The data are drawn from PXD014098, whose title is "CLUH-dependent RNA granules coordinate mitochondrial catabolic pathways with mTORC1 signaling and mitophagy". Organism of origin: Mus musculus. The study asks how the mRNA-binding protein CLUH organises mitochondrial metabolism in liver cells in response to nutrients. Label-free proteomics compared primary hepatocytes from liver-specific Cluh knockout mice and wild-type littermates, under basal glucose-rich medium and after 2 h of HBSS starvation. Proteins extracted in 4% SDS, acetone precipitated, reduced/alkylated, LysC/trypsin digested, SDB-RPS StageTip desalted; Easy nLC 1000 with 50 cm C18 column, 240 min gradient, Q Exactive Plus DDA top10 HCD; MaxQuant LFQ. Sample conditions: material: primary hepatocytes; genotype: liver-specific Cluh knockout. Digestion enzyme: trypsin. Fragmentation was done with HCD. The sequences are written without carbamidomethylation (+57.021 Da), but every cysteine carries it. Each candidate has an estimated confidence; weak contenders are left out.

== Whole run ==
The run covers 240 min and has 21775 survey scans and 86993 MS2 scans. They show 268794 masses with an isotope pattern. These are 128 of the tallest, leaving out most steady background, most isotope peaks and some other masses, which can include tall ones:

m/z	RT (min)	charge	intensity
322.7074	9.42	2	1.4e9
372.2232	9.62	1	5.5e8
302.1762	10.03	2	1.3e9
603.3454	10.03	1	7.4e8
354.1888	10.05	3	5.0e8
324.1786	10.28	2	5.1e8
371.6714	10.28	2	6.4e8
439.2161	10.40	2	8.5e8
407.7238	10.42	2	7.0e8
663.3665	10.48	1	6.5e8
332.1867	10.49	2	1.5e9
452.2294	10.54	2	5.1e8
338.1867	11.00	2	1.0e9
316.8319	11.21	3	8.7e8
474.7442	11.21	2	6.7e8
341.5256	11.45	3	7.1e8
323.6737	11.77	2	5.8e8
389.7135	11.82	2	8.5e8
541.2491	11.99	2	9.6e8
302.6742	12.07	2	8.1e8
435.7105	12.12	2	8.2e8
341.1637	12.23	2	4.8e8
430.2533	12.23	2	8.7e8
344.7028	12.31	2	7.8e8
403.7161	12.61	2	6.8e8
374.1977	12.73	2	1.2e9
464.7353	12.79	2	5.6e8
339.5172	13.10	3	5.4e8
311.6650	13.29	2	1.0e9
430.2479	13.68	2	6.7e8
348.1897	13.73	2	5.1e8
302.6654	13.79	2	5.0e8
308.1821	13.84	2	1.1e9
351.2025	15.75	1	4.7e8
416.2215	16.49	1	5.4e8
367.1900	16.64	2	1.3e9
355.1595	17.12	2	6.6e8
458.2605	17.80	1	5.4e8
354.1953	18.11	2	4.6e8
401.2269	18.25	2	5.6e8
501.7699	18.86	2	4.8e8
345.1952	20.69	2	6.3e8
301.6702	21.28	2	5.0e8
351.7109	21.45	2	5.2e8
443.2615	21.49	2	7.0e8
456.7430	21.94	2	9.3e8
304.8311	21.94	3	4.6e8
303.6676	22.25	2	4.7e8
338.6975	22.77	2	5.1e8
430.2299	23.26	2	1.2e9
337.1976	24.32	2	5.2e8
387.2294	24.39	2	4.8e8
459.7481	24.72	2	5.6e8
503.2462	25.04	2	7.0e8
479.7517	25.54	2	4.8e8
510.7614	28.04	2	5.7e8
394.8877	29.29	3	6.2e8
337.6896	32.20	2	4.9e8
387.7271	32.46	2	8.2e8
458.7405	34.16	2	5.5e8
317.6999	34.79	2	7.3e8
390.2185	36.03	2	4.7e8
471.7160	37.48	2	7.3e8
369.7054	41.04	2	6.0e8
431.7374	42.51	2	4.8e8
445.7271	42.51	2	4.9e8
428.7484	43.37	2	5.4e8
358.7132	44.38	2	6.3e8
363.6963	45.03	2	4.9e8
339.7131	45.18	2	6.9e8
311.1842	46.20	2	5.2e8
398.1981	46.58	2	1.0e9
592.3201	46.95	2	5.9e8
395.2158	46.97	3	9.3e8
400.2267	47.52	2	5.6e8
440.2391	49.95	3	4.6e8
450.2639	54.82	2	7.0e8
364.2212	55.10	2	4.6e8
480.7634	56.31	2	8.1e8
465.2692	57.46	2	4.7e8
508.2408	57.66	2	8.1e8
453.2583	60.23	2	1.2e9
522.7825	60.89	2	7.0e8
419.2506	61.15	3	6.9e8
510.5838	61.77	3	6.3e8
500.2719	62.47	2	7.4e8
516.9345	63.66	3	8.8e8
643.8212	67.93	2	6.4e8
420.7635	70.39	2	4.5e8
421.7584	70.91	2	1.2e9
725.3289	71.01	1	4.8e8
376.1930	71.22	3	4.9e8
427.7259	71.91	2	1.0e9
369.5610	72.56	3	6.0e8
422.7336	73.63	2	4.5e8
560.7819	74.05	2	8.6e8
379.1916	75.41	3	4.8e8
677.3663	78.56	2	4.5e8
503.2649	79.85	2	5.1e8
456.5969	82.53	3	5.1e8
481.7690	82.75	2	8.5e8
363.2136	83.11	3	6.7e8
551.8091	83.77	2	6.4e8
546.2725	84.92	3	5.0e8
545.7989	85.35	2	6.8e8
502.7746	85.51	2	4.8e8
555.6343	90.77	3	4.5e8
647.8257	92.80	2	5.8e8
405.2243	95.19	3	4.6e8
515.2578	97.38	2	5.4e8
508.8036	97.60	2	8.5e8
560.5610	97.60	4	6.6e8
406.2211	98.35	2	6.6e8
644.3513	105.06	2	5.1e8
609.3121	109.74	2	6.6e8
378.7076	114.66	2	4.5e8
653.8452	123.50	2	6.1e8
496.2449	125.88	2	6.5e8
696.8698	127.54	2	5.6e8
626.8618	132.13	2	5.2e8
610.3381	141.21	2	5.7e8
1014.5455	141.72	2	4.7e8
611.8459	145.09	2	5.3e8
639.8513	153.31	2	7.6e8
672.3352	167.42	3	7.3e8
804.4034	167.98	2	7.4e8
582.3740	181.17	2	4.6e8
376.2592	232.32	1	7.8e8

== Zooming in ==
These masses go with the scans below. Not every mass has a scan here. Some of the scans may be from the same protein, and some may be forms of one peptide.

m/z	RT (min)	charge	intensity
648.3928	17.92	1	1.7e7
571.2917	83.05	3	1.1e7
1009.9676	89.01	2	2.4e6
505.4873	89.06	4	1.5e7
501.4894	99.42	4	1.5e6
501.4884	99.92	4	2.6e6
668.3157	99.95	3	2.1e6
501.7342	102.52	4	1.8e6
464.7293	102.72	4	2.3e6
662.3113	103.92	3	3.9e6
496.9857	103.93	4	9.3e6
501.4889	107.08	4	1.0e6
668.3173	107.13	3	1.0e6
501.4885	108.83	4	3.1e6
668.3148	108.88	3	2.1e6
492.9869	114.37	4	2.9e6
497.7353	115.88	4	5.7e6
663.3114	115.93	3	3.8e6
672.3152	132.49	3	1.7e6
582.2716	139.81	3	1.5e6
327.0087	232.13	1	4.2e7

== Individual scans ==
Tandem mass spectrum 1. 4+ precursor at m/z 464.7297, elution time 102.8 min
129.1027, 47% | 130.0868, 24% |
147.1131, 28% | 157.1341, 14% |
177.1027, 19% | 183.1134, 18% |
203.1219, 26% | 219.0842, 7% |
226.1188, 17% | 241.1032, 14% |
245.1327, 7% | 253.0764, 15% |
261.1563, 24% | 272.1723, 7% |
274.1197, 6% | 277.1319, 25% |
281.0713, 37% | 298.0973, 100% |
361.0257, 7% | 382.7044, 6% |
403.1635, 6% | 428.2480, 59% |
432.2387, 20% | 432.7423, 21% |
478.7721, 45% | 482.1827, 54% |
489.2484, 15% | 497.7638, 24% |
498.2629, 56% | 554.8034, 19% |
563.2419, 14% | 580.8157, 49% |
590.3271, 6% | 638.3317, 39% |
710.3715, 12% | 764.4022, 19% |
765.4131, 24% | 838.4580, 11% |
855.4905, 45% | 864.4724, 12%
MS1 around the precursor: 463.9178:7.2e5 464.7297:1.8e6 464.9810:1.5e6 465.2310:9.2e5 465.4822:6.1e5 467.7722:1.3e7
What it could be:
  CHPSVDGFTPRLPMNK - 0.99
Annotated peaks:
- 298.0973: b2
- 428.2480: y7++
- 482.1827: b4
- 580.8157: y10++
- 129.1027: y1-H2O
- 478.7721: y8++
- 855.4905: y7
- 638.3317: y11++
- 147.1131: y1
- 130.0868: y1-NH3
- 261.1563: y2
- 489.2484: y4
- 563.2419: b5-H2O
- 838.4580: y7-NH3

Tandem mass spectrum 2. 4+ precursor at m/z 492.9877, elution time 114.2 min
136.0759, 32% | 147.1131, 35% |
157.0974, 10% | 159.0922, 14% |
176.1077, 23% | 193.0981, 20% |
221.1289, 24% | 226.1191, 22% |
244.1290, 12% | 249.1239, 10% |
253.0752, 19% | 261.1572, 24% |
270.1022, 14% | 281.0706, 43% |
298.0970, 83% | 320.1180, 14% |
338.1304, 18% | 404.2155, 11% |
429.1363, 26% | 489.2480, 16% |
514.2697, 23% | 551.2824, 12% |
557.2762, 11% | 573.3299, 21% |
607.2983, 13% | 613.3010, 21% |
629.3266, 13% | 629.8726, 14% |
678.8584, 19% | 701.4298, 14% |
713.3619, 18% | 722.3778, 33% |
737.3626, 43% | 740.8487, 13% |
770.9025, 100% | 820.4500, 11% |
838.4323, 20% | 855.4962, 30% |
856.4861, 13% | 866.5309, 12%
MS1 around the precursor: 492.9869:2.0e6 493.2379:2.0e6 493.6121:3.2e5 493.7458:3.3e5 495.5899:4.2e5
Against scan 1, this peptide measures about 113.03 Da heavier. Shared peaks include scan 1's y1, y2, y4 and y7.
What it could be:
  MCHPSVD(-h2o)GFTPRLPMNK - 0.60
  MCHPSVDGFT(-h2o)PRLPMNK - 0.20
Annotated peaks, taking the likeliest candidate:
- 770.9025: y14++
- 298.0970: CH internal
- 147.1131: y1
- 722.3778: y13++
- 855.4962: y7
- 429.1363: b3
- 221.1289: FT-CO internal
- 261.1572: y2
- 514.2697: y14+++
- 613.3010: y16+++
- 678.8584: y12++
- 713.3619: y13-H2O++
- 489.2480: y4
- 270.1022: CH-CO internal
- 629.3266: y11++
- 740.8487: b13++
- 244.1290: y2-NH3
- 249.1239: FT internal

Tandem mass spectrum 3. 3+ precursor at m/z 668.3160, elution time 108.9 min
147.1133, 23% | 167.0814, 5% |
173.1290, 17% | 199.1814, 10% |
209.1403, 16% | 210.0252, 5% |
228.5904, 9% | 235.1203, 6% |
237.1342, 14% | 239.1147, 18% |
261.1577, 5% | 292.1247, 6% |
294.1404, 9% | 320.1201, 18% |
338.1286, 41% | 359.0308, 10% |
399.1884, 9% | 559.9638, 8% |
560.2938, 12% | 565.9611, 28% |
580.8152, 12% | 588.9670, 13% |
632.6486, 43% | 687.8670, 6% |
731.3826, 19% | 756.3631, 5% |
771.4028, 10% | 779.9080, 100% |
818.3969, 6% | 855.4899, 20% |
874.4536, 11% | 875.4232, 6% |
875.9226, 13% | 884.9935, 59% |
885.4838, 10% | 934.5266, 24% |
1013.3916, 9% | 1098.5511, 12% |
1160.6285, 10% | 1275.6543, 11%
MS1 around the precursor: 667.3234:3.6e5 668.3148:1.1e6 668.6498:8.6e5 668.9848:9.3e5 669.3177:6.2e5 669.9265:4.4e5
Against scan 1, this peptide measures about 147.04 Da heavier. Recurring here: that scan's y1, y2, y7 and y10++.
What it could be:
  M(ox)CHPSVDGFTPRLPMNK - 0.99
Annotated peaks:
- 779.9080: y14++
- 565.9611: y15+++
- 147.1133: y1
- 855.4899: y7
- 731.3826: y13++
- 580.8152: y10++
- 1275.6543: y11
- 1160.6285: y10
- 771.4028: y14-NH3++
- 399.1884: PSVD internal
- 687.8670: y12++
- 261.1577: y2

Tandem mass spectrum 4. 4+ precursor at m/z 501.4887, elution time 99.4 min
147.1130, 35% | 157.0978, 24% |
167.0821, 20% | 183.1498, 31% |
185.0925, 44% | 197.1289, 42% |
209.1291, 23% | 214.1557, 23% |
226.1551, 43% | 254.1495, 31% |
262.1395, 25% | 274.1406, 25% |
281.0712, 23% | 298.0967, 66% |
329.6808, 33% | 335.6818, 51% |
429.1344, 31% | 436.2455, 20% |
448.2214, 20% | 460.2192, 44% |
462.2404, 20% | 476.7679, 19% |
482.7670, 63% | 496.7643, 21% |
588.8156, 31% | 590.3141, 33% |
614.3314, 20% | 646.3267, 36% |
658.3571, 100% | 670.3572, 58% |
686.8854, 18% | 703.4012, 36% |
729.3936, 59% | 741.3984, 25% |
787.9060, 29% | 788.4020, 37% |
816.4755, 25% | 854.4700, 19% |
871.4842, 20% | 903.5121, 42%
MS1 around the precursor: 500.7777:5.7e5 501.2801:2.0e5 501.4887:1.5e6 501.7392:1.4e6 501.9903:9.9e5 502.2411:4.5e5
What it could be:
  MCHPSVDGFTPRLPM(ox)NK - 0.90
Annotated peaks:
- 788.4020: y14++ 13C
- 646.3267: y11++
- 147.1130: y1
- 588.8156: y10++
- 429.1344: b3
- 787.9060: y14++
- 614.3314: y11-CH4SO++
- 871.4842: y7
- 436.2455: y7++

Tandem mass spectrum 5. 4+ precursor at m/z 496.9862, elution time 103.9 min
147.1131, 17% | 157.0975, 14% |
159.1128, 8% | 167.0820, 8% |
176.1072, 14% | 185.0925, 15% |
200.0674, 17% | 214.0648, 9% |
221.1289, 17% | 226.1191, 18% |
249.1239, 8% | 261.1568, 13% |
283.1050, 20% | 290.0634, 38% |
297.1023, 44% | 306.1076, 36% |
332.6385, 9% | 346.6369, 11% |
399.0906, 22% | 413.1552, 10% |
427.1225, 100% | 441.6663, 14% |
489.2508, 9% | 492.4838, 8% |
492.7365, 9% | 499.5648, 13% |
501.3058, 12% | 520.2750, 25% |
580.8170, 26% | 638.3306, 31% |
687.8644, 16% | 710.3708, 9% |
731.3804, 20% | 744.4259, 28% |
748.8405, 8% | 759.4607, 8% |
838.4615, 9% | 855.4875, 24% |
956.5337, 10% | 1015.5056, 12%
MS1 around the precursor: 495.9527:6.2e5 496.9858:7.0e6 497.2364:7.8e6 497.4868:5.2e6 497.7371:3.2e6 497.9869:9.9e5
What it could be: not identified

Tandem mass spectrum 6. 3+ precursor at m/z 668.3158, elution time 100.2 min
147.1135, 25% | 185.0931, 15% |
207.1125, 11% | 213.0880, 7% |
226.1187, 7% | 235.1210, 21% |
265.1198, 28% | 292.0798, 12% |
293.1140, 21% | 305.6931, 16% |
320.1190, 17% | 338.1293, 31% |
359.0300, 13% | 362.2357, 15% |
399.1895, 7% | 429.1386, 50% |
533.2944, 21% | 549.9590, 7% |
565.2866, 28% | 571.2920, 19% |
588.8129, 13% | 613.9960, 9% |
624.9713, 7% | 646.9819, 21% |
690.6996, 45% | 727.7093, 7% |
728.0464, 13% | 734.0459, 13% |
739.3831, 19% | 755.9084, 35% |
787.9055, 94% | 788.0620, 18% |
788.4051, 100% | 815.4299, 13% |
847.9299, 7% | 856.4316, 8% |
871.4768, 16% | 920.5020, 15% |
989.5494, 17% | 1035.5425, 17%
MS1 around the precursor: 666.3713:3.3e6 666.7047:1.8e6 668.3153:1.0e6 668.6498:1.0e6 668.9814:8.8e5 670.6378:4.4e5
The same neutral mass as scan 4, in a different charge state. Recurring here: that scan's b3, y1, y7, y10++ and y14++.
What it could be:
  MCHPSVDGFTPRLPM(ox)NK - 0.90
Annotated peaks:
- 788.4051: y14++ 13C
- 787.9055: y14++
- 429.1386: b3
- 755.9084: y14-CH4SO++
- 147.1135: y1
- 646.9819: precursor-CH4SO+++
- 571.2920: y15+++
- 739.3831: y13++
- 871.4768: y7
- 588.8129: y10++
- 292.0798: b2
- 856.4316: y15++
- 847.9299: y15-NH3++
- 399.1895: PSVD internal

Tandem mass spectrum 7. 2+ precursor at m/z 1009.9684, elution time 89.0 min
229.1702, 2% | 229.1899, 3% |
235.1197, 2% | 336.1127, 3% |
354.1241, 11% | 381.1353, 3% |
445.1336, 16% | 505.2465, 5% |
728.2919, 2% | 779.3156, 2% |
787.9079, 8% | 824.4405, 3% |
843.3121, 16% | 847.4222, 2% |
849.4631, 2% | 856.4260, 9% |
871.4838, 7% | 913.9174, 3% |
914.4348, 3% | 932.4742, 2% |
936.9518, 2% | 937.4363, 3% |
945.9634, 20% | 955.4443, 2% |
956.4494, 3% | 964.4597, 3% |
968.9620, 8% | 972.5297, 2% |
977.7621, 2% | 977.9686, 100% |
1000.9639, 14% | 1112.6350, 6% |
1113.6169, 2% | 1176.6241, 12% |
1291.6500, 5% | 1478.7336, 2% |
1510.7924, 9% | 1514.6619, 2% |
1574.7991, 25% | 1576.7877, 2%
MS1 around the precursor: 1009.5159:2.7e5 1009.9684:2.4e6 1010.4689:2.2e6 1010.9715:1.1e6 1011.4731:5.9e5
Relative to scan 3, the neutral mass is about 16.00 Da heavier. Moved by the same mass, divided by the ion's charge: scan 3's y7 to 871.4838, y10 to 1176.6241, y11 to 1291.6500, y14++ to 787.9079.
What it could be:
  M(ox)CHPSVDGFTPRLPM(ox)NK - 0.90
Annotated peaks:
- 977.9686: precursor-CH4SO++
- 1574.7991: y14
- 445.1336: b3
- 843.3121: b7
- 1000.9639: precursor-H2O++
- 1176.6241: y10
- 856.4260: y15++
- 787.9079: y14++
- 871.4838: y7
- 1291.6500: y11
- 505.2465: y4
- 381.1353: b3-CH4SO
- 824.4405: y15-CH4SO++
- 847.4222: y15-H2O++
- 728.2919: b6
- 972.5297: y8
- 779.3156: b7-CH4SO

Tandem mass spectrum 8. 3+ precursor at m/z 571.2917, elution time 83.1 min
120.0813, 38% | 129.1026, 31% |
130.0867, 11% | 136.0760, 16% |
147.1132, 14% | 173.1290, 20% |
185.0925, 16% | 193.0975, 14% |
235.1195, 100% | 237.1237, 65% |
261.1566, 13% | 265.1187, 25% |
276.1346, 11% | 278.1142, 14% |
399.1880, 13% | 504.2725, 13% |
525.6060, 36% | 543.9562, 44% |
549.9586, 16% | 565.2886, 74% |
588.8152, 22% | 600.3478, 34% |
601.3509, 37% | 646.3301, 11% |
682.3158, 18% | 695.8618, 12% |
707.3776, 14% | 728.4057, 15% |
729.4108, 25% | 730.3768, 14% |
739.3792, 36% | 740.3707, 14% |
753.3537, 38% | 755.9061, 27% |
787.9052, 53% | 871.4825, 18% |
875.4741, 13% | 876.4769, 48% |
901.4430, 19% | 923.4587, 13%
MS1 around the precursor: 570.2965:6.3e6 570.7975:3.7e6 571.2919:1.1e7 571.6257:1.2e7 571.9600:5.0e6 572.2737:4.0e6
Against scan 6, this peptide measures about 291.07 Da lighter. Shared peaks include that scan's y1, y7, y10++, y13++ and y14++.
What it could be:
  HPSVDGFTPRLPM(ox)NK - 0.90
  HPSVDGFTPRLP(ox)MNK - 0.05
  HPSVDGFTP(ox)RLPMNK - 0.05
Annotated peaks, taking the likeliest candidate:
- 235.1195: b2
- 565.2886: precursor-H2O+++
- 787.9052: y14++
- 120.0813: imm. F
- 739.3792: y13++
- 525.6060: y14+++
- 129.1026: y1-H2O
- 755.9061: y14-CH4SO++
- 588.8152: y10++
- 871.4825: y7
- 549.9586: precursor-CH4SO+++
- 730.3768: y13-H2O++
- 147.1132: y1
- 707.3776: y13-CH4SO++
- 399.1880: PSVD internal
- 261.1566: y2
- 695.8618: y12++
- 646.3301: y11++
- 130.0867: y1-NH3

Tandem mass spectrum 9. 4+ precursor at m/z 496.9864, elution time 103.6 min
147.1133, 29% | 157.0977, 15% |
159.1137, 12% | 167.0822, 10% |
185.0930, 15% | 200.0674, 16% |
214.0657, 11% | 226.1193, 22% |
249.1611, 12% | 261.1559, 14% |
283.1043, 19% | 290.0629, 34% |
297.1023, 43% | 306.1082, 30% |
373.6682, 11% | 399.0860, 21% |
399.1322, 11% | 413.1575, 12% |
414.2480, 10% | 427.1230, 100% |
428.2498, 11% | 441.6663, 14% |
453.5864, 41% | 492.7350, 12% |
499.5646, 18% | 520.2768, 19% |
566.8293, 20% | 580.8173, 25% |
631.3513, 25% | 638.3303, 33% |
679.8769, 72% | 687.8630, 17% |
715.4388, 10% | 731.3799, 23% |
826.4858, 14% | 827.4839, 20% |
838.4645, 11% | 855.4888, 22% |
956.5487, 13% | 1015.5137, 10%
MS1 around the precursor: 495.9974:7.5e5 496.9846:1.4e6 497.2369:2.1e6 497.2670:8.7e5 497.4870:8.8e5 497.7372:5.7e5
What it could be: unknown

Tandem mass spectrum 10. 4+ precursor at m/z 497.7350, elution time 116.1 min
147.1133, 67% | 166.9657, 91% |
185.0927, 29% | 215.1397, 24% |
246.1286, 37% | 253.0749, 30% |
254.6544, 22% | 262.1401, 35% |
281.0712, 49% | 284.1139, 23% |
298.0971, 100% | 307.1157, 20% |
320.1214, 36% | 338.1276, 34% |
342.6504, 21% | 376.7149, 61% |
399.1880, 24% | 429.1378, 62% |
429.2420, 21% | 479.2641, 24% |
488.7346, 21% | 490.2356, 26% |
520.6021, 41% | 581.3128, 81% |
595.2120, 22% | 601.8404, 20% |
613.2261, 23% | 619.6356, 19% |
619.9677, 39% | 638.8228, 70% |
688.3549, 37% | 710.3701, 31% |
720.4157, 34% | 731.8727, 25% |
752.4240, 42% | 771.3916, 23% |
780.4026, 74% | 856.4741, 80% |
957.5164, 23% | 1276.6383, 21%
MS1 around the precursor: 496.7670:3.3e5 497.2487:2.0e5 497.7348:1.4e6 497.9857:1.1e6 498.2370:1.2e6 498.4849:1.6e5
Against scan 6, this peptide measures about 15.01 Da lighter. Recurring here: that scan's b3 and y1. Moved by the same mass, divided by the ion's charge: scan 6's y7 to 856.4741, y10++ to 581.3128, y13++ to 731.8727, y14++ to 780.4026.
What it could be:
  MCHPSVDGFTPRLPMN(deam)K - 0.99
Annotated peaks:
- 298.0971: CH internal
- 581.3128: y10++
- 856.4741: y7
- 780.4026: y14++
- 638.8228: y11++
- 147.1133: y1
- 429.1378: b3
- 520.6021: y14+++
- 619.9677: y16+++ 13C
- 688.3549: y12++
- 262.1401: y2
- 710.3701: PRLPMN(deam) internal
- 185.0927: PS internal
- 490.2356: y4
- 731.8727: y13++
- 399.1880: PSVD internal
- 479.2641: y8++
- 957.5164: y8
- 771.3916: y14-H2O++
- 613.2261: b5
- 595.2120: b5-H2O
- 1276.6383: y11
- 307.1157: b5++
- 619.6356: y16+++

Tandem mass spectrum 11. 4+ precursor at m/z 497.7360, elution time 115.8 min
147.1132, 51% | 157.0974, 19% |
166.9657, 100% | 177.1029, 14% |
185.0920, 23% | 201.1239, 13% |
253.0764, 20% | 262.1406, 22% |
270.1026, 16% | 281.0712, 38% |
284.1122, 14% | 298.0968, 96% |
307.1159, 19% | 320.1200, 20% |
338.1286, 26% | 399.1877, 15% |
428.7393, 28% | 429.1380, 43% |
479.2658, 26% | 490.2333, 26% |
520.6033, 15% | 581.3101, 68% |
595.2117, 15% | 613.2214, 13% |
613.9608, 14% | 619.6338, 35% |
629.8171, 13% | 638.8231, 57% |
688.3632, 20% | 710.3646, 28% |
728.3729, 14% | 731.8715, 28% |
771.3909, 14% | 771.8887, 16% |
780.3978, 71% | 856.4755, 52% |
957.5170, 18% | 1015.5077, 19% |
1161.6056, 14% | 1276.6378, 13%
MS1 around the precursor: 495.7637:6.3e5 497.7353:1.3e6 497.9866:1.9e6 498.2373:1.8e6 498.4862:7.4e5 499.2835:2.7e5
The same precursor as scan 10 and at about the same time. Shared peaks include scan 10's y10++, y11, y11++, y12++, y13++, y14++, y14+++ and y16+++.
What it could be:
  MCHPSVDGFTPRLPMN(deam)K - 0.99
Annotated peaks:
- 298.0968: CH internal
- 780.3978: y14++
- 581.3101: y10++
- 638.8231: y11++
- 856.4755: y7
- 147.1132: y1
- 429.1380: b3
- 619.6338: y16+++
- 428.7393: y7++
- 710.3646: PRLPMN(deam) internal
- 731.8715: y13++
- 490.2333: y4
- 479.2658: y8++
- 185.0920: PS internal
- 262.1406: y2
- 688.3632: y12++
- 307.1159: b5++
- 157.0974: PS-CO internal
- 957.5170: y8
- 270.1026: CH-CO internal
- 771.8887: y14-NH3++
- 399.1877: PSVD internal
- 595.2117: b5-H2O
- 520.6033: y14+++
- 1161.6056: y10
- 771.3909: y14-H2O++
- 1276.6378: y11
- 613.2214: b5
- 629.8171: y11-H2O++

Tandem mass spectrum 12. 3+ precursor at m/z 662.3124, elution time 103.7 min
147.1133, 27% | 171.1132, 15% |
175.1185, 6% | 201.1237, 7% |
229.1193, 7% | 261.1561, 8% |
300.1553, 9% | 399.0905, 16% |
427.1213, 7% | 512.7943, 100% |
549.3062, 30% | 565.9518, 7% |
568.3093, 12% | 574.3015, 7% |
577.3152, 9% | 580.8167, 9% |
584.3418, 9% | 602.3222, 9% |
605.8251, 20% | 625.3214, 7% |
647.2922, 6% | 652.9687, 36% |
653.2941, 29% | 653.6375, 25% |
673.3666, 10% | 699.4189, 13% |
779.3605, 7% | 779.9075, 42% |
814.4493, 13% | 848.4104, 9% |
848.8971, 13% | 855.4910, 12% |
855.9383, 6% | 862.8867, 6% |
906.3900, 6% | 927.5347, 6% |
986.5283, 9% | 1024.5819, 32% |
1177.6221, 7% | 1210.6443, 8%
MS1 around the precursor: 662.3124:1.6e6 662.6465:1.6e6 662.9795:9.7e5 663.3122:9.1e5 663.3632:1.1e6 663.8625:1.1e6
What it could be: no peptide assigned

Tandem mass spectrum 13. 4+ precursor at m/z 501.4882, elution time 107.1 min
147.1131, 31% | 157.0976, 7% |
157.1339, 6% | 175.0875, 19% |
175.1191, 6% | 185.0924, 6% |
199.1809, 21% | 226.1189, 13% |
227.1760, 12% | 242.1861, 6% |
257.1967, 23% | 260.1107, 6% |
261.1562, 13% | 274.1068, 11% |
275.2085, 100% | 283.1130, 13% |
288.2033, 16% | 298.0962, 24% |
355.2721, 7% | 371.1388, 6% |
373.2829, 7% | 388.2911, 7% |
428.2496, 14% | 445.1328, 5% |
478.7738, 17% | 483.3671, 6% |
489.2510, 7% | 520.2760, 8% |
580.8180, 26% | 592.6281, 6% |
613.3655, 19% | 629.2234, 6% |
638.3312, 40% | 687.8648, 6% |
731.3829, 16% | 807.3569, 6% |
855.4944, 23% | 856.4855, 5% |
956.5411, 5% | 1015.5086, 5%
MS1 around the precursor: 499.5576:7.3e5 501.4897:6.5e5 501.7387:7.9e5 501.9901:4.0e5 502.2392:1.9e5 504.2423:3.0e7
The same neutral mass as scan 3, at another charge, but 2 min earlier. Shared peaks include that scan's y1, y2, y7, y10++, y12++ and y13++.
What it could be:
  M(ox)CHPSVDGFTPRLPMNK - 0.99
Annotated peaks:
- 638.3312: y11++
- 147.1131: y1
- 580.8180: y10++
- 855.4944: y7
- 478.7738: y8++
- 731.3829: y13++
- 428.2496: y7++
- 261.1562: y2
- 520.2760: y14+++
- 489.2510: y4
- 629.2234: b5
- 687.8648: y12++
- 445.1328: b3
- 956.5411: y8

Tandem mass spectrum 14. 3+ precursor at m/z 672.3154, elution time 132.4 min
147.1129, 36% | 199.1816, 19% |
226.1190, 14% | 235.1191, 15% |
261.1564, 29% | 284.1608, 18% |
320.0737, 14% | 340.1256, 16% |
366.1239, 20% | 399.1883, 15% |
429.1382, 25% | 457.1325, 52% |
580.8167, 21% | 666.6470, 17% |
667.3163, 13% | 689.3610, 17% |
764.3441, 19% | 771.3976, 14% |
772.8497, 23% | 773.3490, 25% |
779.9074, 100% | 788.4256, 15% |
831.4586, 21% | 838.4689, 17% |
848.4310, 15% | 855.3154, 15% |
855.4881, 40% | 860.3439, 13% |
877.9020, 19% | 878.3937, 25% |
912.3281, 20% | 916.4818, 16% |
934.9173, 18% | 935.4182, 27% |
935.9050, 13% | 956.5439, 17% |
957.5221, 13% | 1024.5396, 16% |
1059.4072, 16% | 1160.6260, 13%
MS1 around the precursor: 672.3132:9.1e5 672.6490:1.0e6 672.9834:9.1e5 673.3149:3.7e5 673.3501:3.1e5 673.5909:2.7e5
Relative to scan 3, this peptide measures about 12.00 Da heavier. Recurring here: scan 3's y1, y2, y7, y10, y10++ and y14++.
What it could be:
  (fo)-MCHPSVDGFTPRLPMNK - 0.85
Annotated peaks:
- 779.9074: y14++
- 457.1325: b3
- 855.4881: y7
- 147.1129: y1
- 261.1564: y2
- 935.4182: b16++ 13C
- 429.1382: a3
- 580.8167: y10++
- 912.3281: b8
- 877.9020: b15++
- 284.1608: PSV internal
- 934.9173: b16++
- 838.4689: y7-NH3
- 956.5439: y8
- 1059.4072: b9
- 848.4310: y15++
- 235.1191: HP internal
- 399.1883: PSVD internal
- 855.3154: b7
- 771.3976: y14-NH3++
- 320.0737: b2
- 1160.6260: y10

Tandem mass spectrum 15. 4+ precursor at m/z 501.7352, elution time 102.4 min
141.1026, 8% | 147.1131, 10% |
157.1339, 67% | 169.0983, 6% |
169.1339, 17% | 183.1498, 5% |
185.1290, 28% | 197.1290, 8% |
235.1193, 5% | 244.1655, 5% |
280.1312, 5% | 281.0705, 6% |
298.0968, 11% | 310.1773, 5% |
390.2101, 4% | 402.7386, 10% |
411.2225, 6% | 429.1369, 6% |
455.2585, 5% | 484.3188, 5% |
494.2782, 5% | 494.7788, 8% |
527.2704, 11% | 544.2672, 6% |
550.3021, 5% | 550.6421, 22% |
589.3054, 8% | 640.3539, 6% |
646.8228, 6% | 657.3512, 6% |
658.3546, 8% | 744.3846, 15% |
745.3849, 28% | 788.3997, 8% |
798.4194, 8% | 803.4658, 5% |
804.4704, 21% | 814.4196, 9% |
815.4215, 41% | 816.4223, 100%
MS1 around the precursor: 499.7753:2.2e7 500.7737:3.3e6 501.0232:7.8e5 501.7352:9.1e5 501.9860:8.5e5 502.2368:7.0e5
What it could be:
  MCHPSVDGFTPRLPM(ox)N(deam)K - 0.30
Annotated peaks:
- 147.1131: y1
- 589.3054: y10++
- 788.3997: y14++
- 429.1369: b3
- 646.8228: y11++

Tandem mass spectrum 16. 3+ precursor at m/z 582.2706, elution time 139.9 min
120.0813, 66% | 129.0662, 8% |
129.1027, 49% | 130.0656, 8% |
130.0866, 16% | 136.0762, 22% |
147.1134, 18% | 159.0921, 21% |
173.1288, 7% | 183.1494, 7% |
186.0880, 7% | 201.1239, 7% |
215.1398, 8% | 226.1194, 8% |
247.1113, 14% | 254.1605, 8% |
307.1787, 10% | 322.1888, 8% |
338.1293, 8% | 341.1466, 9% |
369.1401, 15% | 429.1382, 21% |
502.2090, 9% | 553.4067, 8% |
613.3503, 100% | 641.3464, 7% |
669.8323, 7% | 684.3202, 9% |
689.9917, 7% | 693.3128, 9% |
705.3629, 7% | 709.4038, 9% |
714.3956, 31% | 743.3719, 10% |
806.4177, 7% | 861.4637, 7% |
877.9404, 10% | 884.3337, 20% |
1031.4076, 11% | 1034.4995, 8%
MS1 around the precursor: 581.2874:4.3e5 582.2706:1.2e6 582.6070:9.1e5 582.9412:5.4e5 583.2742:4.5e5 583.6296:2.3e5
Relative to scan 10, the neutral mass is about 243.12 Da lighter. Shared peaks include that scan's b3. Shifted by that mass: that scan's y4 to 247.1113 (y2 here), y7 to 613.3503 (y5 here), y8 to 714.3956 (y6 here).
What it could be:
  MCHPSVDGFTPRLPM - 0.90
Annotated peaks:
- 613.3503: y5
- 120.0813: imm. F
- 714.3956: y6
- 429.1382: b3
- 884.3337: b8
- 247.1113: y2
- 1031.4076: b9
- 307.1787: y5++
- 693.3128: b12++
- 254.1605: PR internal
- 861.4637: y7

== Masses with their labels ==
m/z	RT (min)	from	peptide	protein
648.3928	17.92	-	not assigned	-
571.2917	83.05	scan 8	HPSVDGFTPRLPM(ox)NK (site uncertain)	Cps1
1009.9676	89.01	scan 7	M(ox)CHPSVDGFTPRLPM(ox)NK	Cps1
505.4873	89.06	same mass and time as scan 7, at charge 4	M(ox)CHPSVDGFTPRLPM(ox)NK	Cps1
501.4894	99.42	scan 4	MCHPSVDGFTPRLPM(ox)NK	Cps1
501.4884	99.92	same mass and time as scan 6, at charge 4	MCHPSVDGFTPRLPM(ox)NK	Cps1
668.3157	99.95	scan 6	MCHPSVDGFTPRLPM(ox)NK	Cps1
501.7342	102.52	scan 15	MCHPSVDGFTPRLPM(ox)N(deam)K (only a guess)	Cps1, if the peptide is right
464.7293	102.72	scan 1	CHPSVDGFTPRLPMNK	Cps1
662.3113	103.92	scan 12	not assigned	-
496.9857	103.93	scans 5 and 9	not assigned	-
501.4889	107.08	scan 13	M(ox)CHPSVDGFTPRLPMNK	Cps1
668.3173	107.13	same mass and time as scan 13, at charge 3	M(ox)CHPSVDGFTPRLPMNK	Cps1
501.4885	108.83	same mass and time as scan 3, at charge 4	M(ox)CHPSVDGFTPRLPMNK	Cps1
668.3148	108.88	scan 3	M(ox)CHPSVDGFTPRLPMNK	Cps1
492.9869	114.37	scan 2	MCHPSVD(-h2o)GFTPRLPMNK (uncertain)	Cps1, if the peptide is right
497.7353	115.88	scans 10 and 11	MCHPSVDGFTPRLPMN(deam)K	Cps1
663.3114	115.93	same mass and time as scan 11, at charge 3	MCHPSVDGFTPRLPMN(deam)K	Cps1
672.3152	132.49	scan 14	(fo)-MCHPSVDGFTPRLPMNK	Cps1
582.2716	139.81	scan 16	MCHPSVDGFTPRLPM	Cps1
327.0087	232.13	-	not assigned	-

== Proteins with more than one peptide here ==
- Scans 1, 3, 4, 6, 7, 8, 10, 11, 13, 14 and 16: 4 peptides of Carbamoyl-phosphate synthase [ammonia], mitochondrial (Cps1, Q8C196). These scans cover residues 815-831 of its 1500 residues. Scans 2 and 15 may belong here too.